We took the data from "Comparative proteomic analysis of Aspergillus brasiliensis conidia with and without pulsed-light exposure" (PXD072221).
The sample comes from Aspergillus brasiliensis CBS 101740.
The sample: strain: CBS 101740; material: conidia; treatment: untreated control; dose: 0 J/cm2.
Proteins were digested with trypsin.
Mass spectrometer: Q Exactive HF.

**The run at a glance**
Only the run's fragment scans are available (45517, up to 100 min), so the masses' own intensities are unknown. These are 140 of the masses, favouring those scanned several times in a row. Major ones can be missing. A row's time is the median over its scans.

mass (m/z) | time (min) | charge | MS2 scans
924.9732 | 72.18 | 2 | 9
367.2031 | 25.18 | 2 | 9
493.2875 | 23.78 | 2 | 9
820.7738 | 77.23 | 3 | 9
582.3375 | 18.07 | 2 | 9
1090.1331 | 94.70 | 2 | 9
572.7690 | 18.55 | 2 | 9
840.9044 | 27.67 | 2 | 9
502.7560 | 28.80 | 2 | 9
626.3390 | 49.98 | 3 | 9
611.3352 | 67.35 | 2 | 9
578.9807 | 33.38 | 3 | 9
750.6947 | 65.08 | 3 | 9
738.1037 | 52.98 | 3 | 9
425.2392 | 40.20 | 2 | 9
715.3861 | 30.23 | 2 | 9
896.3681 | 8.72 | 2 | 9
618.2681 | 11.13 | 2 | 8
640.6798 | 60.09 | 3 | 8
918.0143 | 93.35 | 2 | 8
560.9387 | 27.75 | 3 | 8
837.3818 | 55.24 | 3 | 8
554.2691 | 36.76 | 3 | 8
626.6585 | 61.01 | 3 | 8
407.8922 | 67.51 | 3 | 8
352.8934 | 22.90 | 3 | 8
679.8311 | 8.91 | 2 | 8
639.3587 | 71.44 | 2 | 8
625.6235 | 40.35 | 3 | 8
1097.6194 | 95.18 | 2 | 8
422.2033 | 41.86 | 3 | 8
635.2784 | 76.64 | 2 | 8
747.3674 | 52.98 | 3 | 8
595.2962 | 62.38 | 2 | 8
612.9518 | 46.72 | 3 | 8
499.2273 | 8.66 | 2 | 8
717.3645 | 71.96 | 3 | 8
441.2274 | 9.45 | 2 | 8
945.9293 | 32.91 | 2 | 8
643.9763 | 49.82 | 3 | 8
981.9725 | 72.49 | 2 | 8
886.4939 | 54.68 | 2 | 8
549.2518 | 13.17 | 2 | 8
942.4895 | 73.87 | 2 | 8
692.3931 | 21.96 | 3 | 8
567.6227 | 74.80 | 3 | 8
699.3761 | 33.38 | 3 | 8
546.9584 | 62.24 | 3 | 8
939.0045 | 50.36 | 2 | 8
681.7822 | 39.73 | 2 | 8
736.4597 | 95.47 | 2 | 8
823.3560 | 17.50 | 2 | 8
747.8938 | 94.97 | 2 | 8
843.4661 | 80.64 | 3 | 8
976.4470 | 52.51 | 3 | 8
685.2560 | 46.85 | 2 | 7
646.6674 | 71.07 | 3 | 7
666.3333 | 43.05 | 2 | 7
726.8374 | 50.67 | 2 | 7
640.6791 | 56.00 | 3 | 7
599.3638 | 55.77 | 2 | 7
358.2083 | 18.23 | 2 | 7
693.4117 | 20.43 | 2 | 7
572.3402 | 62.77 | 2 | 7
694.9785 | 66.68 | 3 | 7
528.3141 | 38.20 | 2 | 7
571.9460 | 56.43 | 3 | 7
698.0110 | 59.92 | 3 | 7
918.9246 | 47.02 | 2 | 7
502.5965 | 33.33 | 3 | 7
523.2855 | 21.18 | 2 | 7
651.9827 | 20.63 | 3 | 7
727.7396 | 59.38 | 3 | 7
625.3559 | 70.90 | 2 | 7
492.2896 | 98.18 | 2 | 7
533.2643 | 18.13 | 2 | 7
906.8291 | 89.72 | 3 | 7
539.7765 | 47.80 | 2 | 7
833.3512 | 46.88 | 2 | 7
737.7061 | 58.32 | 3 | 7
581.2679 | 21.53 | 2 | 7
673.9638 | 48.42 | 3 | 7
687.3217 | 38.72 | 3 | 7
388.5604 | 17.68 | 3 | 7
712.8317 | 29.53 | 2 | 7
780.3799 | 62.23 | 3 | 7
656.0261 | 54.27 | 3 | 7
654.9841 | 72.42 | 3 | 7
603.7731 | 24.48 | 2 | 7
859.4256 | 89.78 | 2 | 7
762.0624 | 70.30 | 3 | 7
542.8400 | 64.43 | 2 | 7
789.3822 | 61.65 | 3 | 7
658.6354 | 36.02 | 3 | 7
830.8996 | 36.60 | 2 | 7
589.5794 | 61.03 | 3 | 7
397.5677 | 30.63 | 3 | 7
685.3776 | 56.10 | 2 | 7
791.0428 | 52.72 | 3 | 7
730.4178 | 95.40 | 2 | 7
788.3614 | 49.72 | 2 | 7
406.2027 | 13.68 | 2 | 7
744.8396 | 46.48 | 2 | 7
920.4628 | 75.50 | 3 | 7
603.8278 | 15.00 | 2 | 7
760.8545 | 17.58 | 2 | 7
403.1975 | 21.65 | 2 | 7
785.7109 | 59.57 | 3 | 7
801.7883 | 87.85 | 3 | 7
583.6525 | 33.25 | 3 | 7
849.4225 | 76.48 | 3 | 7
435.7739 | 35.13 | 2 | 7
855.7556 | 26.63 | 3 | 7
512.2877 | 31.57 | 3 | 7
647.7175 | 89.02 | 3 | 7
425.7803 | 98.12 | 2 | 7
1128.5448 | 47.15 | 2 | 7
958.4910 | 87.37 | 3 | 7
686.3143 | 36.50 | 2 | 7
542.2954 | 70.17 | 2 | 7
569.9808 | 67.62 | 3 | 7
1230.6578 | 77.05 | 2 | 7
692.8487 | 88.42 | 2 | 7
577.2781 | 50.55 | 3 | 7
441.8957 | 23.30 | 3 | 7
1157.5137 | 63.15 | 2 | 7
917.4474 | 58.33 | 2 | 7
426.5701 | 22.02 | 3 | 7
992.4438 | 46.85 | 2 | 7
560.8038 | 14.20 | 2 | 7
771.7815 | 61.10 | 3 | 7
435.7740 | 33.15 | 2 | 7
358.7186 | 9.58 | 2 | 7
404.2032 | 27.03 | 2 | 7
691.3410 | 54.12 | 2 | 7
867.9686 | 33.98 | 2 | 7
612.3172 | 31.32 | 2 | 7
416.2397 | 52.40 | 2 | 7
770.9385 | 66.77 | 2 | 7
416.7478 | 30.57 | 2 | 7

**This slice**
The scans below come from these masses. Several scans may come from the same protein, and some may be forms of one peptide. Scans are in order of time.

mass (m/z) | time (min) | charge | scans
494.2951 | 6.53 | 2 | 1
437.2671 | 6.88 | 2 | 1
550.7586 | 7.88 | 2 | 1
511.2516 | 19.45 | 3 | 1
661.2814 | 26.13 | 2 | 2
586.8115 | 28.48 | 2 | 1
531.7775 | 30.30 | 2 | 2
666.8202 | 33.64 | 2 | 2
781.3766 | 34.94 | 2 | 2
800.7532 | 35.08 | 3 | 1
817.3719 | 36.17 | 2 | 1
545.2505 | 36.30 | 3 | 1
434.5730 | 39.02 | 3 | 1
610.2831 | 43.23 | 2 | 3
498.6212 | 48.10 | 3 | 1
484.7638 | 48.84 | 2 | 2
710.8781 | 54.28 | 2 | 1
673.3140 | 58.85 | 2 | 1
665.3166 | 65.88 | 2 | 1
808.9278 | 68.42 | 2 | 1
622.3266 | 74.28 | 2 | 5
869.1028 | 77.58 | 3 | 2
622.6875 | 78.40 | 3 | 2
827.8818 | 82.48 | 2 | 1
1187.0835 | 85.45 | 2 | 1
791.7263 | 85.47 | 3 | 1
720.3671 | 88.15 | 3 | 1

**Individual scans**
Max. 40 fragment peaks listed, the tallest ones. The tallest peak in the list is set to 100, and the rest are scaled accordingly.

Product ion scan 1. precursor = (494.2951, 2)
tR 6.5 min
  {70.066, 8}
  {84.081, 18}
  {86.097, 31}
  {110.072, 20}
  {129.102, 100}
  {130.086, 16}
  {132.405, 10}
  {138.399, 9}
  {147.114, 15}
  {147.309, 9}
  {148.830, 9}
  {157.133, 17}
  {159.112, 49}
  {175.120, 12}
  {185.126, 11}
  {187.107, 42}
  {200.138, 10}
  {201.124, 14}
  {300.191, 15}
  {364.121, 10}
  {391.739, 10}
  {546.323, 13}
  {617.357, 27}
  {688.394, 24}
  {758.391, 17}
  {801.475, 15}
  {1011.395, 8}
Sequence: SVLAASSKPK - near certain, 99%
Source protein: C-1-tetrahydrofolate synthase, cytoplasmic (ASPBRDRAFT_116680, A0A1L9UVK4)
Ion assignments:
mz,ion
147.114,y1 +K
546.323,y5
617.357,y6 +A
688.394,y7 +A
801.475,y8 +L
187.107,b2 +SV
300.191,b3 +L
129.102,y1-H2O
130.086,y1-NH3
159.112,a2
157.133,int. LA-CO
185.126,int. LA
70.066,imm. P
84.081,imm. K-NH3
86.097,imm. L/I

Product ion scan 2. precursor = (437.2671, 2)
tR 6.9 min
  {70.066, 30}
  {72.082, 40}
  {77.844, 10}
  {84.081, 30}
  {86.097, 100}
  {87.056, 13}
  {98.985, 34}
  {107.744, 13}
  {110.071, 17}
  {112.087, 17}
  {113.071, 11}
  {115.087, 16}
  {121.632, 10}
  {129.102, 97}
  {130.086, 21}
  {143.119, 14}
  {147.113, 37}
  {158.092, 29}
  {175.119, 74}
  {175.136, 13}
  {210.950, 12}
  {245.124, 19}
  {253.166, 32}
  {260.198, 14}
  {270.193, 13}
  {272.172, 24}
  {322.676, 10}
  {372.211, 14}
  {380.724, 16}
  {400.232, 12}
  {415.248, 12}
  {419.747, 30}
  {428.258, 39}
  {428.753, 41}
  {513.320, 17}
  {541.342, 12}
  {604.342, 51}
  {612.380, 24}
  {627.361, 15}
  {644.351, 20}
Sequence: LRGTLASR - near certain, 99%
Source protein: Small ribosomal subunit protein uS2 (RPS0, A0A1L9UW38)
Ion assignments:
mz,ion
175.119,y1 +R
604.342,y6
380.724,y7 2+ +R
270.193,b2 +LR
428.258,b4 +GT
541.342,b5 +L
612.380,b6 +A
158.092,y1-NH3
245.124,y2-NH3
372.211,y7-NH3 2+
253.166,b2-NH3
428.753,precursor-NH3 2+
86.097,imm. L/I
112.087,imm. R-NH3

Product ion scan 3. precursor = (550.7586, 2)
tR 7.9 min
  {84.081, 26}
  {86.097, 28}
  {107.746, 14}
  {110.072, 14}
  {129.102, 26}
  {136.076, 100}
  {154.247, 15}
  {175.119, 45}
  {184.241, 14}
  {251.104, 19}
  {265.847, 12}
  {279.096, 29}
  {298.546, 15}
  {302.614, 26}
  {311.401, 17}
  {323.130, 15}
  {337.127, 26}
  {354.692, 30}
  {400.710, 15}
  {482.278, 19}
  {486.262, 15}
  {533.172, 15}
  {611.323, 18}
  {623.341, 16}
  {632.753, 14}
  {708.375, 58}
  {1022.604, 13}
Sequence: YDNPEAVHR - near certain, 99%
Source protein: PNPLA domain-containing protein (ASPBRDRAFT_675270, A0A1L9UKX2)
Ion assignments:
mz,ion
175.119,y1 +R
482.278,y4 +AVH
611.323,y5 +E
708.375,y6 +P
354.692,y6 2+
279.096,b2 +YD
251.104,a2
110.072,imm. H
136.076,imm. Y

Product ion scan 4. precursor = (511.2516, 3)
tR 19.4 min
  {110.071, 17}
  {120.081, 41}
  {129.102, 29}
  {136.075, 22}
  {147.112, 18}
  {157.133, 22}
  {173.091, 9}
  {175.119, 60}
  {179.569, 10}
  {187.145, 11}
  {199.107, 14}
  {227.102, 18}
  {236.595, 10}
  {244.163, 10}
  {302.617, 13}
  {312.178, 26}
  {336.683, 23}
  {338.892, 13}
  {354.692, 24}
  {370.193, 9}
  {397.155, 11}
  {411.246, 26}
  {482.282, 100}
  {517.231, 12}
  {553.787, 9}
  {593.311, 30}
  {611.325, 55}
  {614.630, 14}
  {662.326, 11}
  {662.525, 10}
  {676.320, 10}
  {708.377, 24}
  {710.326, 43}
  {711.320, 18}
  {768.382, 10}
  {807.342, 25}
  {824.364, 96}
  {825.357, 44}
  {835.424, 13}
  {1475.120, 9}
Compared with scan 3, the neutral mass is about 431.23 Da heavier. Shared peaks include that scan's y1, y4, y5, y6 and y6 2+. Moved by the same mass: scan 3's b2 to 710.326 (b6 here).
Sequence: AGFRYDNPEAVHR - near certain, 99%
Source protein: PNPLA domain-containing protein (ASPBRDRAFT_675270, A0A1L9UKX2)
Ion assignments:
mz,ion
175.119,y1 +R
312.178,y2 +H
411.246,y3 +V
482.282,y4 +A
611.325,y5 +E
708.377,y6 +P
354.692,y6 2+
710.326,b6
824.364,b7 +N
593.311,y5-H2O
807.342,b7-NH3
199.107,int. PE-CO
227.102,int. PE
110.071,imm. H
120.081,imm. F
136.075,imm. Y

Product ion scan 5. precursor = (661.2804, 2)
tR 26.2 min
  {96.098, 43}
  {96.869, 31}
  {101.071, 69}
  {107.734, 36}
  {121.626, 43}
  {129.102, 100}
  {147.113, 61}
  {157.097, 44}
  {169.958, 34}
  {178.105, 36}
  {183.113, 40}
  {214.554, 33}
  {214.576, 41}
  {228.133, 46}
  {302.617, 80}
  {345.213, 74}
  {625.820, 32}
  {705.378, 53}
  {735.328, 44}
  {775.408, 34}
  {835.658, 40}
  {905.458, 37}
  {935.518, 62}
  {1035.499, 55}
Sequence: LNDEDSEEWGK - very likely, 90%
Source protein: PNPLA domain-containing protein (ASPBRDRAFT_675270, A0A1L9UKX2)
Ion assignments:
mz,ion
147.113,y1 +K
735.328,y6
228.133,b2 +LN
129.102,y1-H2O

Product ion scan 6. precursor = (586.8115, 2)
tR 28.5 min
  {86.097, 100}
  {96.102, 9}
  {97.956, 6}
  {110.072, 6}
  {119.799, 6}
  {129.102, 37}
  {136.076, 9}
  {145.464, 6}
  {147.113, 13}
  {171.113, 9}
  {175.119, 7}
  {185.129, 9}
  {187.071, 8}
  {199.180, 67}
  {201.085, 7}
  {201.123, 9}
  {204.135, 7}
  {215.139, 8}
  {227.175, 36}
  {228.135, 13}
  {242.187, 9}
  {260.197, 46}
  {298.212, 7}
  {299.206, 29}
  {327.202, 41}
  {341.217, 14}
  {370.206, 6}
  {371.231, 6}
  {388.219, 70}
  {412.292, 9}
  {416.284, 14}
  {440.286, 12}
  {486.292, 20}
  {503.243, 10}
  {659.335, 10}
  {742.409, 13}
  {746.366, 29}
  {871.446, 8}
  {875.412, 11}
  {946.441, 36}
Sequence: LLAESGVDPSGK - near certain, 99%
Source protein: C-1-tetrahydrofolate synthase, cytoplasmic (ASPBRDRAFT_116680, A0A1L9UVK4)
Ion assignments:
mz,ion
147.113,y1 +K
204.135,y2 +G
388.219,y4 +PS
503.243,y5 +D
659.335,y7 +GV
746.366,y8 +S
875.412,y9 +E
946.441,y10 +A
227.175,b2 +LL
298.212,b3 +A
129.102,y1-H2O
370.206,y4-H2O
199.180,a2
185.129,int. LA
201.085,int. AE
86.097,imm. L/I

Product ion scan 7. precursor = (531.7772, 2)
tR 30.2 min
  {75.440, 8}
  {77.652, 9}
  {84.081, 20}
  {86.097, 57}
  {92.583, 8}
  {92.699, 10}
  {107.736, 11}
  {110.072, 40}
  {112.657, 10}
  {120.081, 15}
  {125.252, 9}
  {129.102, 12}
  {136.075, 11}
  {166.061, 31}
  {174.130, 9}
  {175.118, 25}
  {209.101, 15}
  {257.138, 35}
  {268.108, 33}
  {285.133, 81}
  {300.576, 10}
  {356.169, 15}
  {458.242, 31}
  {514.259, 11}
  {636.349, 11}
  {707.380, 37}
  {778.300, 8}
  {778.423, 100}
Sequence: FHAASLNFR - near certain, 99%
Source protein: Enoyl reductase (ER) domain-containing protein (ASPBRDRAFT_126966, A0A1L9UHT2)
Ion assignments:
mz,ion
175.118,y1 +R
636.349,y5
707.380,y6 +A
778.423,y7 +A
458.242,y8 2+ +H
285.133,b2 +FH
356.169,b3 +A
257.138,a2
209.101,int. HA
86.097,imm. L/I
110.072,imm. H
120.081,imm. F

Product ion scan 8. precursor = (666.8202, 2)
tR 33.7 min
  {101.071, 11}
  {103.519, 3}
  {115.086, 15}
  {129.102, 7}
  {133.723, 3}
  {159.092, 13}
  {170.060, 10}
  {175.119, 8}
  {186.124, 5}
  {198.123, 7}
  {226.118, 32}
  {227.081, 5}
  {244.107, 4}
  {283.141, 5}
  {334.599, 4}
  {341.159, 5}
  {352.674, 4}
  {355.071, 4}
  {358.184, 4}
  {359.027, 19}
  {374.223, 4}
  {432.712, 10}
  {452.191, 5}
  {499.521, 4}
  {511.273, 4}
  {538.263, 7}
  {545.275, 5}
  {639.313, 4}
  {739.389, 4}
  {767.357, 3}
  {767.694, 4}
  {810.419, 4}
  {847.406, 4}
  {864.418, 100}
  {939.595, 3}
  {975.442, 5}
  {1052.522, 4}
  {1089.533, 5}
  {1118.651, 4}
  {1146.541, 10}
Sequence: WGPQPQTYAER - near certain, 99%
Source protein: PNPLA domain-containing protein (ASPBRDRAFT_675270, A0A1L9UKX2)
Ion assignments:
mz,ion
175.119,y1 +R
538.263,y4 +YAE
639.313,y5 +T
767.357,y6 +Q
864.418,y7 +P
432.712,y7 2+
1089.533,y9 +PQ
545.275,y9 2+
1146.541,y10 +G
244.107,b2 +WG
341.159,b3 +P
847.406,y7-NH3
975.442,y8-NH3
452.191,b4-NH3
198.123,int. PQ-CO
226.118,int. PQ
283.141,int. GPQ
101.071,imm. Q
159.092,imm. W

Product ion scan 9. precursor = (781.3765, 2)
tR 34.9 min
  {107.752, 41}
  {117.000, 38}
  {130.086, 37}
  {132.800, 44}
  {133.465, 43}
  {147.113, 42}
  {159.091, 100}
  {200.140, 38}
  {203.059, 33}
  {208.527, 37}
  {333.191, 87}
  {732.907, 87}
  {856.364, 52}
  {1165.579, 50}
Sequence: NLQSHM(+15.99)EPYLWK - very likely, 90%
Source protein: Small ribosomal subunit protein uS2 (RPS0, A0A1L9UW38)
Ion assignments:
mz,ion
147.113,y1 +K
333.191,y2 +W
856.364,b7
130.086,y1-NH3
200.140,a2
159.091,imm. W

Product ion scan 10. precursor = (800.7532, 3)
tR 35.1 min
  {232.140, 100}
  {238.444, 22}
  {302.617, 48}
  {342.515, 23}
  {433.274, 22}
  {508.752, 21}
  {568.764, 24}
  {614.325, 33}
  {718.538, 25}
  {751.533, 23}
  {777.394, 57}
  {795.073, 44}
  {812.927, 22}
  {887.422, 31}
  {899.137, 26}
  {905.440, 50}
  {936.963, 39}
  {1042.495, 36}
Sequence: KGDKVVTLFNQQHQYGPIDGR - very likely, 90%
Source protein: Enoyl reductase (ER) domain-containing protein (ASPBRDRAFT_126966, A0A1L9UHT2)
Ion assignments:
mz,ion
232.140,y2 +GR
614.325,y6
777.394,y7 +Y
905.440,y8 +Q
1042.495,y9 +H
887.422,y15 2+
936.963,y16 2+ +V
795.073,precursor-NH3 3+

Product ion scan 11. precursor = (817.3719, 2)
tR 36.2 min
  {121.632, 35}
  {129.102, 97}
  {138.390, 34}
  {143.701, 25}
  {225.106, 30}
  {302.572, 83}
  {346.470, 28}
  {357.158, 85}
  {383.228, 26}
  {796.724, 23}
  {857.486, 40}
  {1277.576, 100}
Sequence: C(+57.02)PVPGC(+57.02)FNHYNLR - toss-up, 60%
Source protein: PNPLA domain-containing protein (ASPBRDRAFT_675270, A0A1L9UKX2), if the peptide is right
Ion assignments:
mz,ion
1277.576,y10
357.158,b3 +C(+57.02)PV

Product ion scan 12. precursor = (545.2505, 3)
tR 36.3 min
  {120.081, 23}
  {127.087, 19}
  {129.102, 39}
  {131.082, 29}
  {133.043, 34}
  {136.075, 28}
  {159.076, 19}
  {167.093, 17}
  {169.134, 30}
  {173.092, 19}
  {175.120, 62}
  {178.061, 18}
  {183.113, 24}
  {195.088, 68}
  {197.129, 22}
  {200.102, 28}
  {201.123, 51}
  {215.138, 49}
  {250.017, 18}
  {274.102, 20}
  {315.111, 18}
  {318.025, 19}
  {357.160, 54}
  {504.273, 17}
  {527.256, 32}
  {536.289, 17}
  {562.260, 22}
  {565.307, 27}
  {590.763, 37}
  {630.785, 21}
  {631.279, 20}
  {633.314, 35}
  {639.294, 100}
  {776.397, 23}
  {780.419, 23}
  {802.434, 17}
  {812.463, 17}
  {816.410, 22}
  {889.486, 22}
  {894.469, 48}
Sequence: C(+57.02)PVPGC(+57.02)FNHYNLR - near certain, 99%
Source protein: PNPLA domain-containing protein (ASPBRDRAFT_675270, A0A1L9UKX2)
Ion assignments:
mz,ion
175.120,y1 +R
565.307,y4 +YNL
816.410,y6 +NH
562.260,y8 2+ +C(+57.02)F
590.763,y9 2+ +G
639.294,y10 2+ +P
357.160,b3 +C(+57.02)PV
630.785,y10-NH3 2+
133.043,a1
315.111,int. PGC(+57.02)
120.081,imm. F
136.075,imm. Y

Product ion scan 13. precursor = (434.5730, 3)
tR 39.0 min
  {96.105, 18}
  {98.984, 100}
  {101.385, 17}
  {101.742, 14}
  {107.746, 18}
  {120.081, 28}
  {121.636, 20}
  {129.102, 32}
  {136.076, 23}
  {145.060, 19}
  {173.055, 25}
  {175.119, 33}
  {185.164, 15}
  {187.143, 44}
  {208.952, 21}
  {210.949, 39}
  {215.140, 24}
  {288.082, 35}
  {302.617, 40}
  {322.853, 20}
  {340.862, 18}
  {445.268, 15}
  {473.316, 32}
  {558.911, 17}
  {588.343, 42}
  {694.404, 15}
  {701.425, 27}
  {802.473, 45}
Sequence: DGDVITIDAVKR - near certain, 99%
Source protein: dihydroxy-acid dehydratase (ASPBRDRAFT_140576, A0A1L9UZG6)
Ion assignments:
mz,ion
175.119,y1 +R
473.316,y4 +AVK
588.343,y5 +D
701.425,y6 +I
802.473,y7 +T
173.055,b2 +DG
288.082,b3 +D
145.060,a2

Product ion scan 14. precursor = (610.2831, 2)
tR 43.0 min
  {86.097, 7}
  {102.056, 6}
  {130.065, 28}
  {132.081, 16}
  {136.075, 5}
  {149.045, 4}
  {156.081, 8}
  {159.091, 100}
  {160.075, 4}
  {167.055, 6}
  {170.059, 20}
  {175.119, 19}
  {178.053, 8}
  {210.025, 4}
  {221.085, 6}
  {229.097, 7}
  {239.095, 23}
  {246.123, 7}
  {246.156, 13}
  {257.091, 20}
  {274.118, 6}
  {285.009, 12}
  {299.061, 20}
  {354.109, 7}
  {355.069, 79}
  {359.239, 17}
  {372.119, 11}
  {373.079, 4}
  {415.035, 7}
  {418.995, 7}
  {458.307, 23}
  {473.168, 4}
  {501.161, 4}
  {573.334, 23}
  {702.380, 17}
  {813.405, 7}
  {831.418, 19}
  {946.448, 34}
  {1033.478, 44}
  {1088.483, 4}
Sequence: WSDEDEVIAR - near certain, 98%
Source protein: aldehyde dehydrogenase (NAD(+)) (ASPBRDRAFT_483212, A0A1L9UUF8)
Ion assignments:
mz,ion
175.119,y1 +R
246.156,y2 +A
359.239,y3 +I
458.307,y4 +V
702.380,y6 +DE
831.418,y7 +E
946.448,y8 +D
1033.478,y9 +S
274.118,b2 +WS
813.405,y7-H2O
246.123,a2
86.097,imm. L/I
102.056,imm. E
159.091,imm. W

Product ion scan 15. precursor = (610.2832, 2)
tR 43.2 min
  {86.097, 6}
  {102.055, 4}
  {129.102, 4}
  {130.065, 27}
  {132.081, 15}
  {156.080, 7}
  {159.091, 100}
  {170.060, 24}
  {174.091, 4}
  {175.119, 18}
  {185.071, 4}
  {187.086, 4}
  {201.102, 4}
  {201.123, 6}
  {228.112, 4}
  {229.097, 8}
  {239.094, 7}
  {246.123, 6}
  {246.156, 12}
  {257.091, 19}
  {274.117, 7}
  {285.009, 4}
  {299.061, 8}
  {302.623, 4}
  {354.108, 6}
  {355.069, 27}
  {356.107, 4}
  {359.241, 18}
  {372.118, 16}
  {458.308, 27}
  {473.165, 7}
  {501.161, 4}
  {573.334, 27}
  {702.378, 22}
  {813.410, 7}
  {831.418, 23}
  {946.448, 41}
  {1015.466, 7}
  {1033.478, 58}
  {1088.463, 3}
Same precursor as scan 14 and at about the same time. Recurring here: scan 14's y1, y2, y3, y4, y6, y7, y8 and y9.
Sequence: WSDEDEVIAR - near certain, 98%
Source protein: aldehyde dehydrogenase (NAD(+)) (ASPBRDRAFT_483212, A0A1L9UUF8)
Ion assignments:
mz,ion
175.119,y1 +R
246.156,y2 +A
359.241,y3 +I
458.308,y4 +V
702.378,y6 +DE
831.418,y7 +E
946.448,y8 +D
1033.478,y9 +S
274.117,b2 +WS
813.410,y7-H2O
1015.466,y9-H2O
246.123,a2
86.097,imm. L/I
102.055,imm. E
159.091,imm. W

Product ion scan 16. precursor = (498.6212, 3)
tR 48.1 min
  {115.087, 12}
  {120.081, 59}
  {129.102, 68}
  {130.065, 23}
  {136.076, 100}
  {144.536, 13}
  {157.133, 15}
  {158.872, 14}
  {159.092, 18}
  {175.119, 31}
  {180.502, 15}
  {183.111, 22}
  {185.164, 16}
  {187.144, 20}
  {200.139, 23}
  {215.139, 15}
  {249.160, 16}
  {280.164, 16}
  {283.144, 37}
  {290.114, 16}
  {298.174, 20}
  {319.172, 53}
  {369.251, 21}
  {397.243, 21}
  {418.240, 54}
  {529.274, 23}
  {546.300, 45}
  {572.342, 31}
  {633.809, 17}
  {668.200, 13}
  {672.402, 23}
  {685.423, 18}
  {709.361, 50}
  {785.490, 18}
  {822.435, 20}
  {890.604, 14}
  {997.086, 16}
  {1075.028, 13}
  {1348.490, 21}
Sequence: FKPSLVIYQVGSR - near certain, 98%
Source protein: C-1-tetrahydrofolate synthase, cytoplasmic (ASPBRDRAFT_116680, A0A1L9UVK4)
Ion assignments:
mz,ion
175.119,y1 +R
319.172,y3 +GS
418.240,y4 +V
546.300,y5 +Q
709.361,y6 +Y
672.402,b6
785.490,b7 +I
529.274,y5-NH3
280.164,int. PSL-H2O
298.174,int. PSL
397.243,int. PSLV
120.081,imm. F
136.076,imm. Y

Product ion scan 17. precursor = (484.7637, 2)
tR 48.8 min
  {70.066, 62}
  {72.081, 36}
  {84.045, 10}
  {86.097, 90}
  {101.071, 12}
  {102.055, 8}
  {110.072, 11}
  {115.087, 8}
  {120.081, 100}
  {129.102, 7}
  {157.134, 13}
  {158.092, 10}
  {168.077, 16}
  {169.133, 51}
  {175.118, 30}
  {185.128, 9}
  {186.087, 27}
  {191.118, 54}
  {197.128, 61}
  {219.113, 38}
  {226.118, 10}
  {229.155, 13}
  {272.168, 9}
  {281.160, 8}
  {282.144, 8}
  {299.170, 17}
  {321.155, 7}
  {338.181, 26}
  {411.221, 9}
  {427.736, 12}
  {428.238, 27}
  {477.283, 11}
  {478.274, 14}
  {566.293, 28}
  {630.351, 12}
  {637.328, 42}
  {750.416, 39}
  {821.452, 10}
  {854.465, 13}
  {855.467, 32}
Sequence: FALAVEYR - near certain, 99%
Source protein: PNPLA domain-containing protein (ASPBRDRAFT_675270, A0A1L9UKX2)
Ion assignments:
mz,ion
175.118,y1 +R
338.181,y2 +Y
566.293,y4 +VE
637.328,y5 +A
750.416,y6 +L
821.452,y7 +A
411.221,y7 2+
219.113,b2 +FA
158.092,y1-NH3
321.155,y2-NH3
191.118,a2
157.134,int. AL-CO
185.128,int. AL
72.081,imm. V
84.045,imm. E-H2O
86.097,imm. L/I
102.055,imm. E
120.081,imm. F

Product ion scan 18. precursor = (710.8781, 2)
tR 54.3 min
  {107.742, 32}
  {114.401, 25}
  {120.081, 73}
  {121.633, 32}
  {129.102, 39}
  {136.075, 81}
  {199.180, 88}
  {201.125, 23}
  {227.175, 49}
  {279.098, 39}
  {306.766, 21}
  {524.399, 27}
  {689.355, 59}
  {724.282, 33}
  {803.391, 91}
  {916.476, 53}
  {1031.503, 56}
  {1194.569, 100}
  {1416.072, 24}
Sequence: LLYDLNGSIQER - very likely, 90%
Source protein: C-1-tetrahydrofolate synthase, cytoplasmic (ASPBRDRAFT_116680, A0A1L9UVK4)
Ion assignments:
mz,ion
689.355,y6
803.391,y7 +N
916.476,y8 +L
1031.503,y9 +D
1194.569,y10 +Y
227.175,b2 +LL
199.180,a2
136.075,imm. Y

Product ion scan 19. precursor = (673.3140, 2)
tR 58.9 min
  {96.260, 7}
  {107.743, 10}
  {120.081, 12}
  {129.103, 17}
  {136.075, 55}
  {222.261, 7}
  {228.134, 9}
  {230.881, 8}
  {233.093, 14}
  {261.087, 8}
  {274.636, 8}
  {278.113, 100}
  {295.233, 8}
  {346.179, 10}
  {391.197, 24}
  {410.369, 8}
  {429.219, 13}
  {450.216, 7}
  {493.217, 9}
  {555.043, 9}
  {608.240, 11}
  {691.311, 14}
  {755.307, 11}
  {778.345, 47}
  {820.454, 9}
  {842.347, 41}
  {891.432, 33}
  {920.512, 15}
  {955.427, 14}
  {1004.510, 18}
Sequence: YNLLSFDGGGM(+15.99)R - near certain, 99%
Source protein: PNPLA domain-containing protein (ASPBRDRAFT_675270, A0A1L9UKX2)
Ion assignments:
mz,ion
493.217,y5
608.240,y6 +D
755.307,y7 +F
842.347,y8 +S
955.427,y9 +L
278.113,b2 +YN
391.197,b3 +L
429.219,y5-CH4SO
691.311,y7-CH4SO
778.345,y8-CH4SO
891.432,y9-CH4SO
1004.510,y10-CH4SO
261.087,b2-NH3
228.134,int. NL
120.081,imm. F
136.075,imm. Y

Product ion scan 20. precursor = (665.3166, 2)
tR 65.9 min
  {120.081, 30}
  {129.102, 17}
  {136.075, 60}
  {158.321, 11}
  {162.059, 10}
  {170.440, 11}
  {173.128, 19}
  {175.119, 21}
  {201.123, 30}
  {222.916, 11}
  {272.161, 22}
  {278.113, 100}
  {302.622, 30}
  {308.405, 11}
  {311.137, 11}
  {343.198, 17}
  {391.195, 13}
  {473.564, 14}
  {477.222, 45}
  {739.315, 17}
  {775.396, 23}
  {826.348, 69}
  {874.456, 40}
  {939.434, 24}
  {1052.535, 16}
Compared with scan 19, the neutral mass is about 15.99 Da lighter. Shared peaks include that scan's b2 and b3. Moved by the same mass: scan 19's y5 to 477.222, y7 to 739.315, y8 to 826.348, y9 to 939.434.
Sequence: YNLLSFDGGGMR - near certain, 99%
Source protein: PNPLA domain-containing protein (ASPBRDRAFT_675270, A0A1L9UKX2)
Ion assignments:
mz,ion
175.119,y1 +R
477.222,y5
739.315,y7 +FD
826.348,y8 +S
939.434,y9 +L
278.113,b2 +YN
391.195,b3 +L
120.081,imm. F
136.075,imm. Y
Another precursor seems to contribute: SLAAIVVETAEAR, charge 2, m/z 665.37; its peaks: b2 201.123, b3 272.161, b4 343.198, y7 775.396, y8 874.456

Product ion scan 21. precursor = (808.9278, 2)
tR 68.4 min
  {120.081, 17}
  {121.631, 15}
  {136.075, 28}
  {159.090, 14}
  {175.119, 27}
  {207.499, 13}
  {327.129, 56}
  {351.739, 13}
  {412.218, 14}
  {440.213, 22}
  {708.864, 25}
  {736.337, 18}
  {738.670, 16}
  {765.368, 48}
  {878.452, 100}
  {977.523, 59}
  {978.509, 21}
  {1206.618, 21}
Sequence: LSPNDLVLSTDSLSR - very likely, 90%
Source protein: Uncharacterized protein (ASPBRDRAFT_123307, A0A1L9UL52)
Ion assignments:
mz,ion
175.119,y1 +R
765.368,y7
878.452,y8 +L
977.523,y9 +V
708.864,y13 2+
412.218,b4
327.129,int. PND
440.213,int. PNDL

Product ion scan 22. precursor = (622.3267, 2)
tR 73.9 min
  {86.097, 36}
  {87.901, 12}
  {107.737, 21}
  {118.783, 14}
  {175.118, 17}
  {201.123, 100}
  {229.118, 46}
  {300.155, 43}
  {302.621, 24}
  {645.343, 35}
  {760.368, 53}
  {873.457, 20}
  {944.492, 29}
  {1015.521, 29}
Sequence: DIAALDGNIWR - near certain, 99%
Source protein: PNPLA domain-containing protein (ASPBRDRAFT_675270, A0A1L9UKX2)
Ion assignments:
mz,ion
175.118,y1 +R
645.343,y5
760.368,y6 +D
873.457,y7 +L
944.492,y8 +A
1015.521,y9 +A
229.118,b2 +DI
300.155,b3 +A
201.123,a2
86.097,imm. L/I

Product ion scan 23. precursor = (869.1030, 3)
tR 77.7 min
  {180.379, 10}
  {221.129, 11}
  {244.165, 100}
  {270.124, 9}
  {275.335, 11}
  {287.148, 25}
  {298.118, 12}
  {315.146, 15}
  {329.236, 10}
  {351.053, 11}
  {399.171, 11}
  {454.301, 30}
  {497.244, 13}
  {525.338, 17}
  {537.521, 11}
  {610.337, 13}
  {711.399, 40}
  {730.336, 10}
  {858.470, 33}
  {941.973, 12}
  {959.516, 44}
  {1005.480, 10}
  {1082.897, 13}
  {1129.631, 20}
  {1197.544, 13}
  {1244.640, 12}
Sequence: QWTVLNKDNDFDGLTFGEAPIPK - very likely, 90%
Source protein: Enoyl reductase (ER) domain-containing protein (ASPBRDRAFT_126966, A0A1L9UHT2)
Ion assignments:
mz,ion
244.165,y2 +PK
454.301,y4 +PI
525.338,y5 +A
711.399,y7 +GE
858.470,y8 +F
959.516,y9 +T
1129.631,y11 +GL
1244.640,y12 +D
315.146,b2 +QW
298.118,b2-NH3
497.244,b4-H2O
610.337,b5-H2O
1197.544,b10-NH3
287.148,a2

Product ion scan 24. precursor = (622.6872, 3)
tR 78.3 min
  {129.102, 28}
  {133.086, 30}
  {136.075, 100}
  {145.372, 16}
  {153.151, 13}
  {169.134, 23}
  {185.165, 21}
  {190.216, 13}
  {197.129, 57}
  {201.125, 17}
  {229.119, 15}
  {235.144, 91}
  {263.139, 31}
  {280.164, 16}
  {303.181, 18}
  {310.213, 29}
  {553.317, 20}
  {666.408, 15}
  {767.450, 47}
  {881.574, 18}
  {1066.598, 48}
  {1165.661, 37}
Sequence: YVEPVLVDALTIHIGAR - very likely, 90%
Source protein: Laccase (ASPBRDRAFT_138786, A0A1L9U321)
Ion assignments:
mz,ion
303.181,y3 +GAR
553.317,y5 +HI
666.408,y6 +I
767.450,y7 +T
1066.598,y10 +DAL
1165.661,y11 +V
263.139,b2 +YV
235.144,a2
169.134,int. PV-CO
197.129,int. PV
201.125,int. VE-CO
229.119,int. VE
310.213,int. PVL
136.075,imm. Y

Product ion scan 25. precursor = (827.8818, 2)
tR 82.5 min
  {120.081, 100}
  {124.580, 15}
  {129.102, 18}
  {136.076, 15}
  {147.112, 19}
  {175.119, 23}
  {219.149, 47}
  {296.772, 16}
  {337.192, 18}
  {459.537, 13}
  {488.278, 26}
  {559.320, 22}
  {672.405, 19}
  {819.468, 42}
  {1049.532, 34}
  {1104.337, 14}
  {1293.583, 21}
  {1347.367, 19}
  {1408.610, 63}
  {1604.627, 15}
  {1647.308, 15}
Sequence: VFDDEDDFIAALER - near certain, 99%
Source protein: dihydroxy-acid dehydratase (ASPBRDRAFT_140576, A0A1L9UZG6)
Ion assignments:
mz,ion
175.119,y1 +R
488.278,y4 +ALE
559.320,y5 +A
672.405,y6 +I
819.468,y7 +F
1049.532,y9 +DD
1293.583,y11 +DE
1408.610,y12 +D
219.149,a2
120.081,imm. F

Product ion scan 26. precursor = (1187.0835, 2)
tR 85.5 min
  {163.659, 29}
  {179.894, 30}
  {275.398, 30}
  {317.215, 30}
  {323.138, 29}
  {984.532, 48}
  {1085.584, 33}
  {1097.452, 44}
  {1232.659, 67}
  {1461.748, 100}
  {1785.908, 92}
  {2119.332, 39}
Sequence: ETNAGDPNLGTAFTGPLWWVAR - toss-up, 60%
Source protein: PNPLA domain-containing protein (ASPBRDRAFT_675270, A0A1L9UKX2), if the peptide is right
Ion assignments:
mz,ion
984.532,y8
1085.584,y9 +T
1232.659,y10 +F
1461.748,y13 +GTA

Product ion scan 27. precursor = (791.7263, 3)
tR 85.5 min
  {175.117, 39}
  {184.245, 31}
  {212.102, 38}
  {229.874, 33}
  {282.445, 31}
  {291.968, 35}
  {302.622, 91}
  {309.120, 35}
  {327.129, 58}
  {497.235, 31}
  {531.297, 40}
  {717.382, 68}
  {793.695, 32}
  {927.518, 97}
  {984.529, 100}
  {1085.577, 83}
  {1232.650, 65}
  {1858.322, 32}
Sequence: ETNAGDPNLGTAFTGPLWWVAR - very likely, 90%
Source protein: PNPLA domain-containing protein (ASPBRDRAFT_675270, A0A1L9UKX2)
Ion assignments:
mz,ion
175.117,y1 +R
531.297,y4 +WVA
717.382,y5 +W
927.518,y7 +PL
984.529,y8 +G
1085.577,y9 +T
1232.650,y10 +F
327.129,b3-H2O
212.102,int. PN

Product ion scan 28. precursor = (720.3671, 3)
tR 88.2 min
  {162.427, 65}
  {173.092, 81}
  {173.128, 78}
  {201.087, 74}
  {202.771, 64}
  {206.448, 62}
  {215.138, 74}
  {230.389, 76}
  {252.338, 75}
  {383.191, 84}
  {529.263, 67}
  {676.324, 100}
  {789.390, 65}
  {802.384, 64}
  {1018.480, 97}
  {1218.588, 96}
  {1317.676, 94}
Sequence: EALSEIAQVSLDNLEDWVK - very likely, 90%
Source protein: D-lactate dehydrogenase (ASPBRDRAFT_39709, A0A1L9US50)
Ion assignments:
mz,ion
676.324,y5
1018.480,y8 +DNL
1218.588,y10 +SL
1317.676,y11 +V
201.087,b2 +EA
383.191,b4-H2O
173.092,a2

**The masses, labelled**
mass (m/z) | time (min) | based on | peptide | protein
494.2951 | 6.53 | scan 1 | SVLAASSKPK | C-1-tetrahydrofolate synthase, cytoplasmic (A0A1L9UVK4)
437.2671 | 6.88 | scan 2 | LRGTLASR | RPS0
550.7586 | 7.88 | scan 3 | YDNPEAVHR | PNPLA domain-containing protein (A0A1L9UKX2)
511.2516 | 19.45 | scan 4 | AGFRYDNPEAVHR | PNPLA domain-containing protein (A0A1L9UKX2)
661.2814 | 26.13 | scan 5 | LNDEDSEEWGK | PNPLA domain-containing protein (A0A1L9UKX2)
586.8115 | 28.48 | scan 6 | LLAESGVDPSGK | C-1-tetrahydrofolate synthase, cytoplasmic (A0A1L9UVK4)
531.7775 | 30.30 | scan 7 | FHAASLNFR | Enoyl reductase (ER) domain-containing protein (A0A1L9UHT2)
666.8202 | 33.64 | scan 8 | WGPQPQTYAER | PNPLA domain-containing protein (A0A1L9UKX2)
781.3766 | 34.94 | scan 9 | NLQSHM(+15.99)EPYLWK | RPS0
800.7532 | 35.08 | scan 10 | KGDKVVTLFNQQHQYGPIDGR | Enoyl reductase (ER) domain-containing protein (A0A1L9UHT2)
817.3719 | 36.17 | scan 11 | C(+57.02)PVPGC(+57.02)FNHYNLR (uncertain) | PNPLA domain-containing protein (A0A1L9UKX2), if the peptide is right
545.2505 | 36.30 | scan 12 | C(+57.02)PVPGC(+57.02)FNHYNLR | PNPLA domain-containing protein (A0A1L9UKX2)
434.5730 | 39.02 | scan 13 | DGDVITIDAVKR | dihydroxy-acid dehydratase (A0A1L9UZG6)
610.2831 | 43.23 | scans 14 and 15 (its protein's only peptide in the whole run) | WSDEDEVIAR | aldehyde dehydrogenase (NAD(+)) (A0A1L9UUF8) (rests on one peptide)
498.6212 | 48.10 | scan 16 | FKPSLVIYQVGSR | C-1-tetrahydrofolate synthase, cytoplasmic (A0A1L9UVK4)
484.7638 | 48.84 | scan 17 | FALAVEYR | PNPLA domain-containing protein (A0A1L9UKX2)
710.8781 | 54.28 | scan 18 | LLYDLNGSIQER | C-1-tetrahydrofolate synthase, cytoplasmic (A0A1L9UVK4)
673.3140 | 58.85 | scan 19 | YNLLSFDGGGM(+15.99)R | PNPLA domain-containing protein (A0A1L9UKX2)
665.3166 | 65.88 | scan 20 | YNLLSFDGGGMR | PNPLA domain-containing protein (A0A1L9UKX2)
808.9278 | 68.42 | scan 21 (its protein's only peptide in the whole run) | LSPNDLVLSTDSLSR | Uncharacterized protein (A0A1L9UL52) (rests on one peptide)
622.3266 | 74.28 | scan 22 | DIAALDGNIWR | PNPLA domain-containing protein (A0A1L9UKX2)
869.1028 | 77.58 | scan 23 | QWTVLNKDNDFDGLTFGEAPIPK | Enoyl reductase (ER) domain-containing protein (A0A1L9UHT2)
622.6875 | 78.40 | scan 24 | YVEPVLVDALTIHIGAR | Laccase (A0A1L9U321)
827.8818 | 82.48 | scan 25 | VFDDEDDFIAALER | dihydroxy-acid dehydratase (A0A1L9UZG6)
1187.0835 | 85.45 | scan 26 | ETNAGDPNLGTAFTGPLWWVAR (uncertain) | PNPLA domain-containing protein (A0A1L9UKX2), if the peptide is right
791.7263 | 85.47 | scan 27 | ETNAGDPNLGTAFTGPLWWVAR | PNPLA domain-containing protein (A0A1L9UKX2)
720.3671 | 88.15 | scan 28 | EALSEIAQVSLDNLEDWVK | D-lactate dehydrogenase (A0A1L9US50)

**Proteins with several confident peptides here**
- Scans 1, 6, 16 and 18: 4 peptides of C-1-tetrahydrofolate synthase, cytoplasmic (ASPBRDRAFT_116680, A0A1L9UVK4). These scans cover residues 33-45, 152-163, 805-814 and 818-829 of its 939 residues.
- Scans 2 and 9: 2 peptides of Small ribosomal subunit protein uS2 (RPS0, A0A1L9UW38). These scans cover residues 31-42 and 187-194 of its 298 residues.
- Scans 3, 4, 5, 8, 12, 17, 19, 20, 22 and 27: 9 peptides of PNPLA domain-containing protein (ASPBRDRAFT_675270, A0A1L9UKX2). These scans cover residues 9-20, 221-242, 255-265, 287-297, 334-346, 361-371 and 426-446 of its 480 residues. Scans 11 and 26 may belong here too.
- Scans 7, 10 and 23: 3 peptides of Enoyl reductase (ER) domain-containing protein (ASPBRDRAFT_126966, A0A1L9UHT2). These scans cover residues 8-30, 40-48 and 87-107 of its 347 residues.
- Scans 13 and 25: 2 peptides of dihydroxy-acid dehydratase (ASPBRDRAFT_140576, A0A1L9UZG6). These scans cover residues 455-468 and 546-557 of its 615 residues.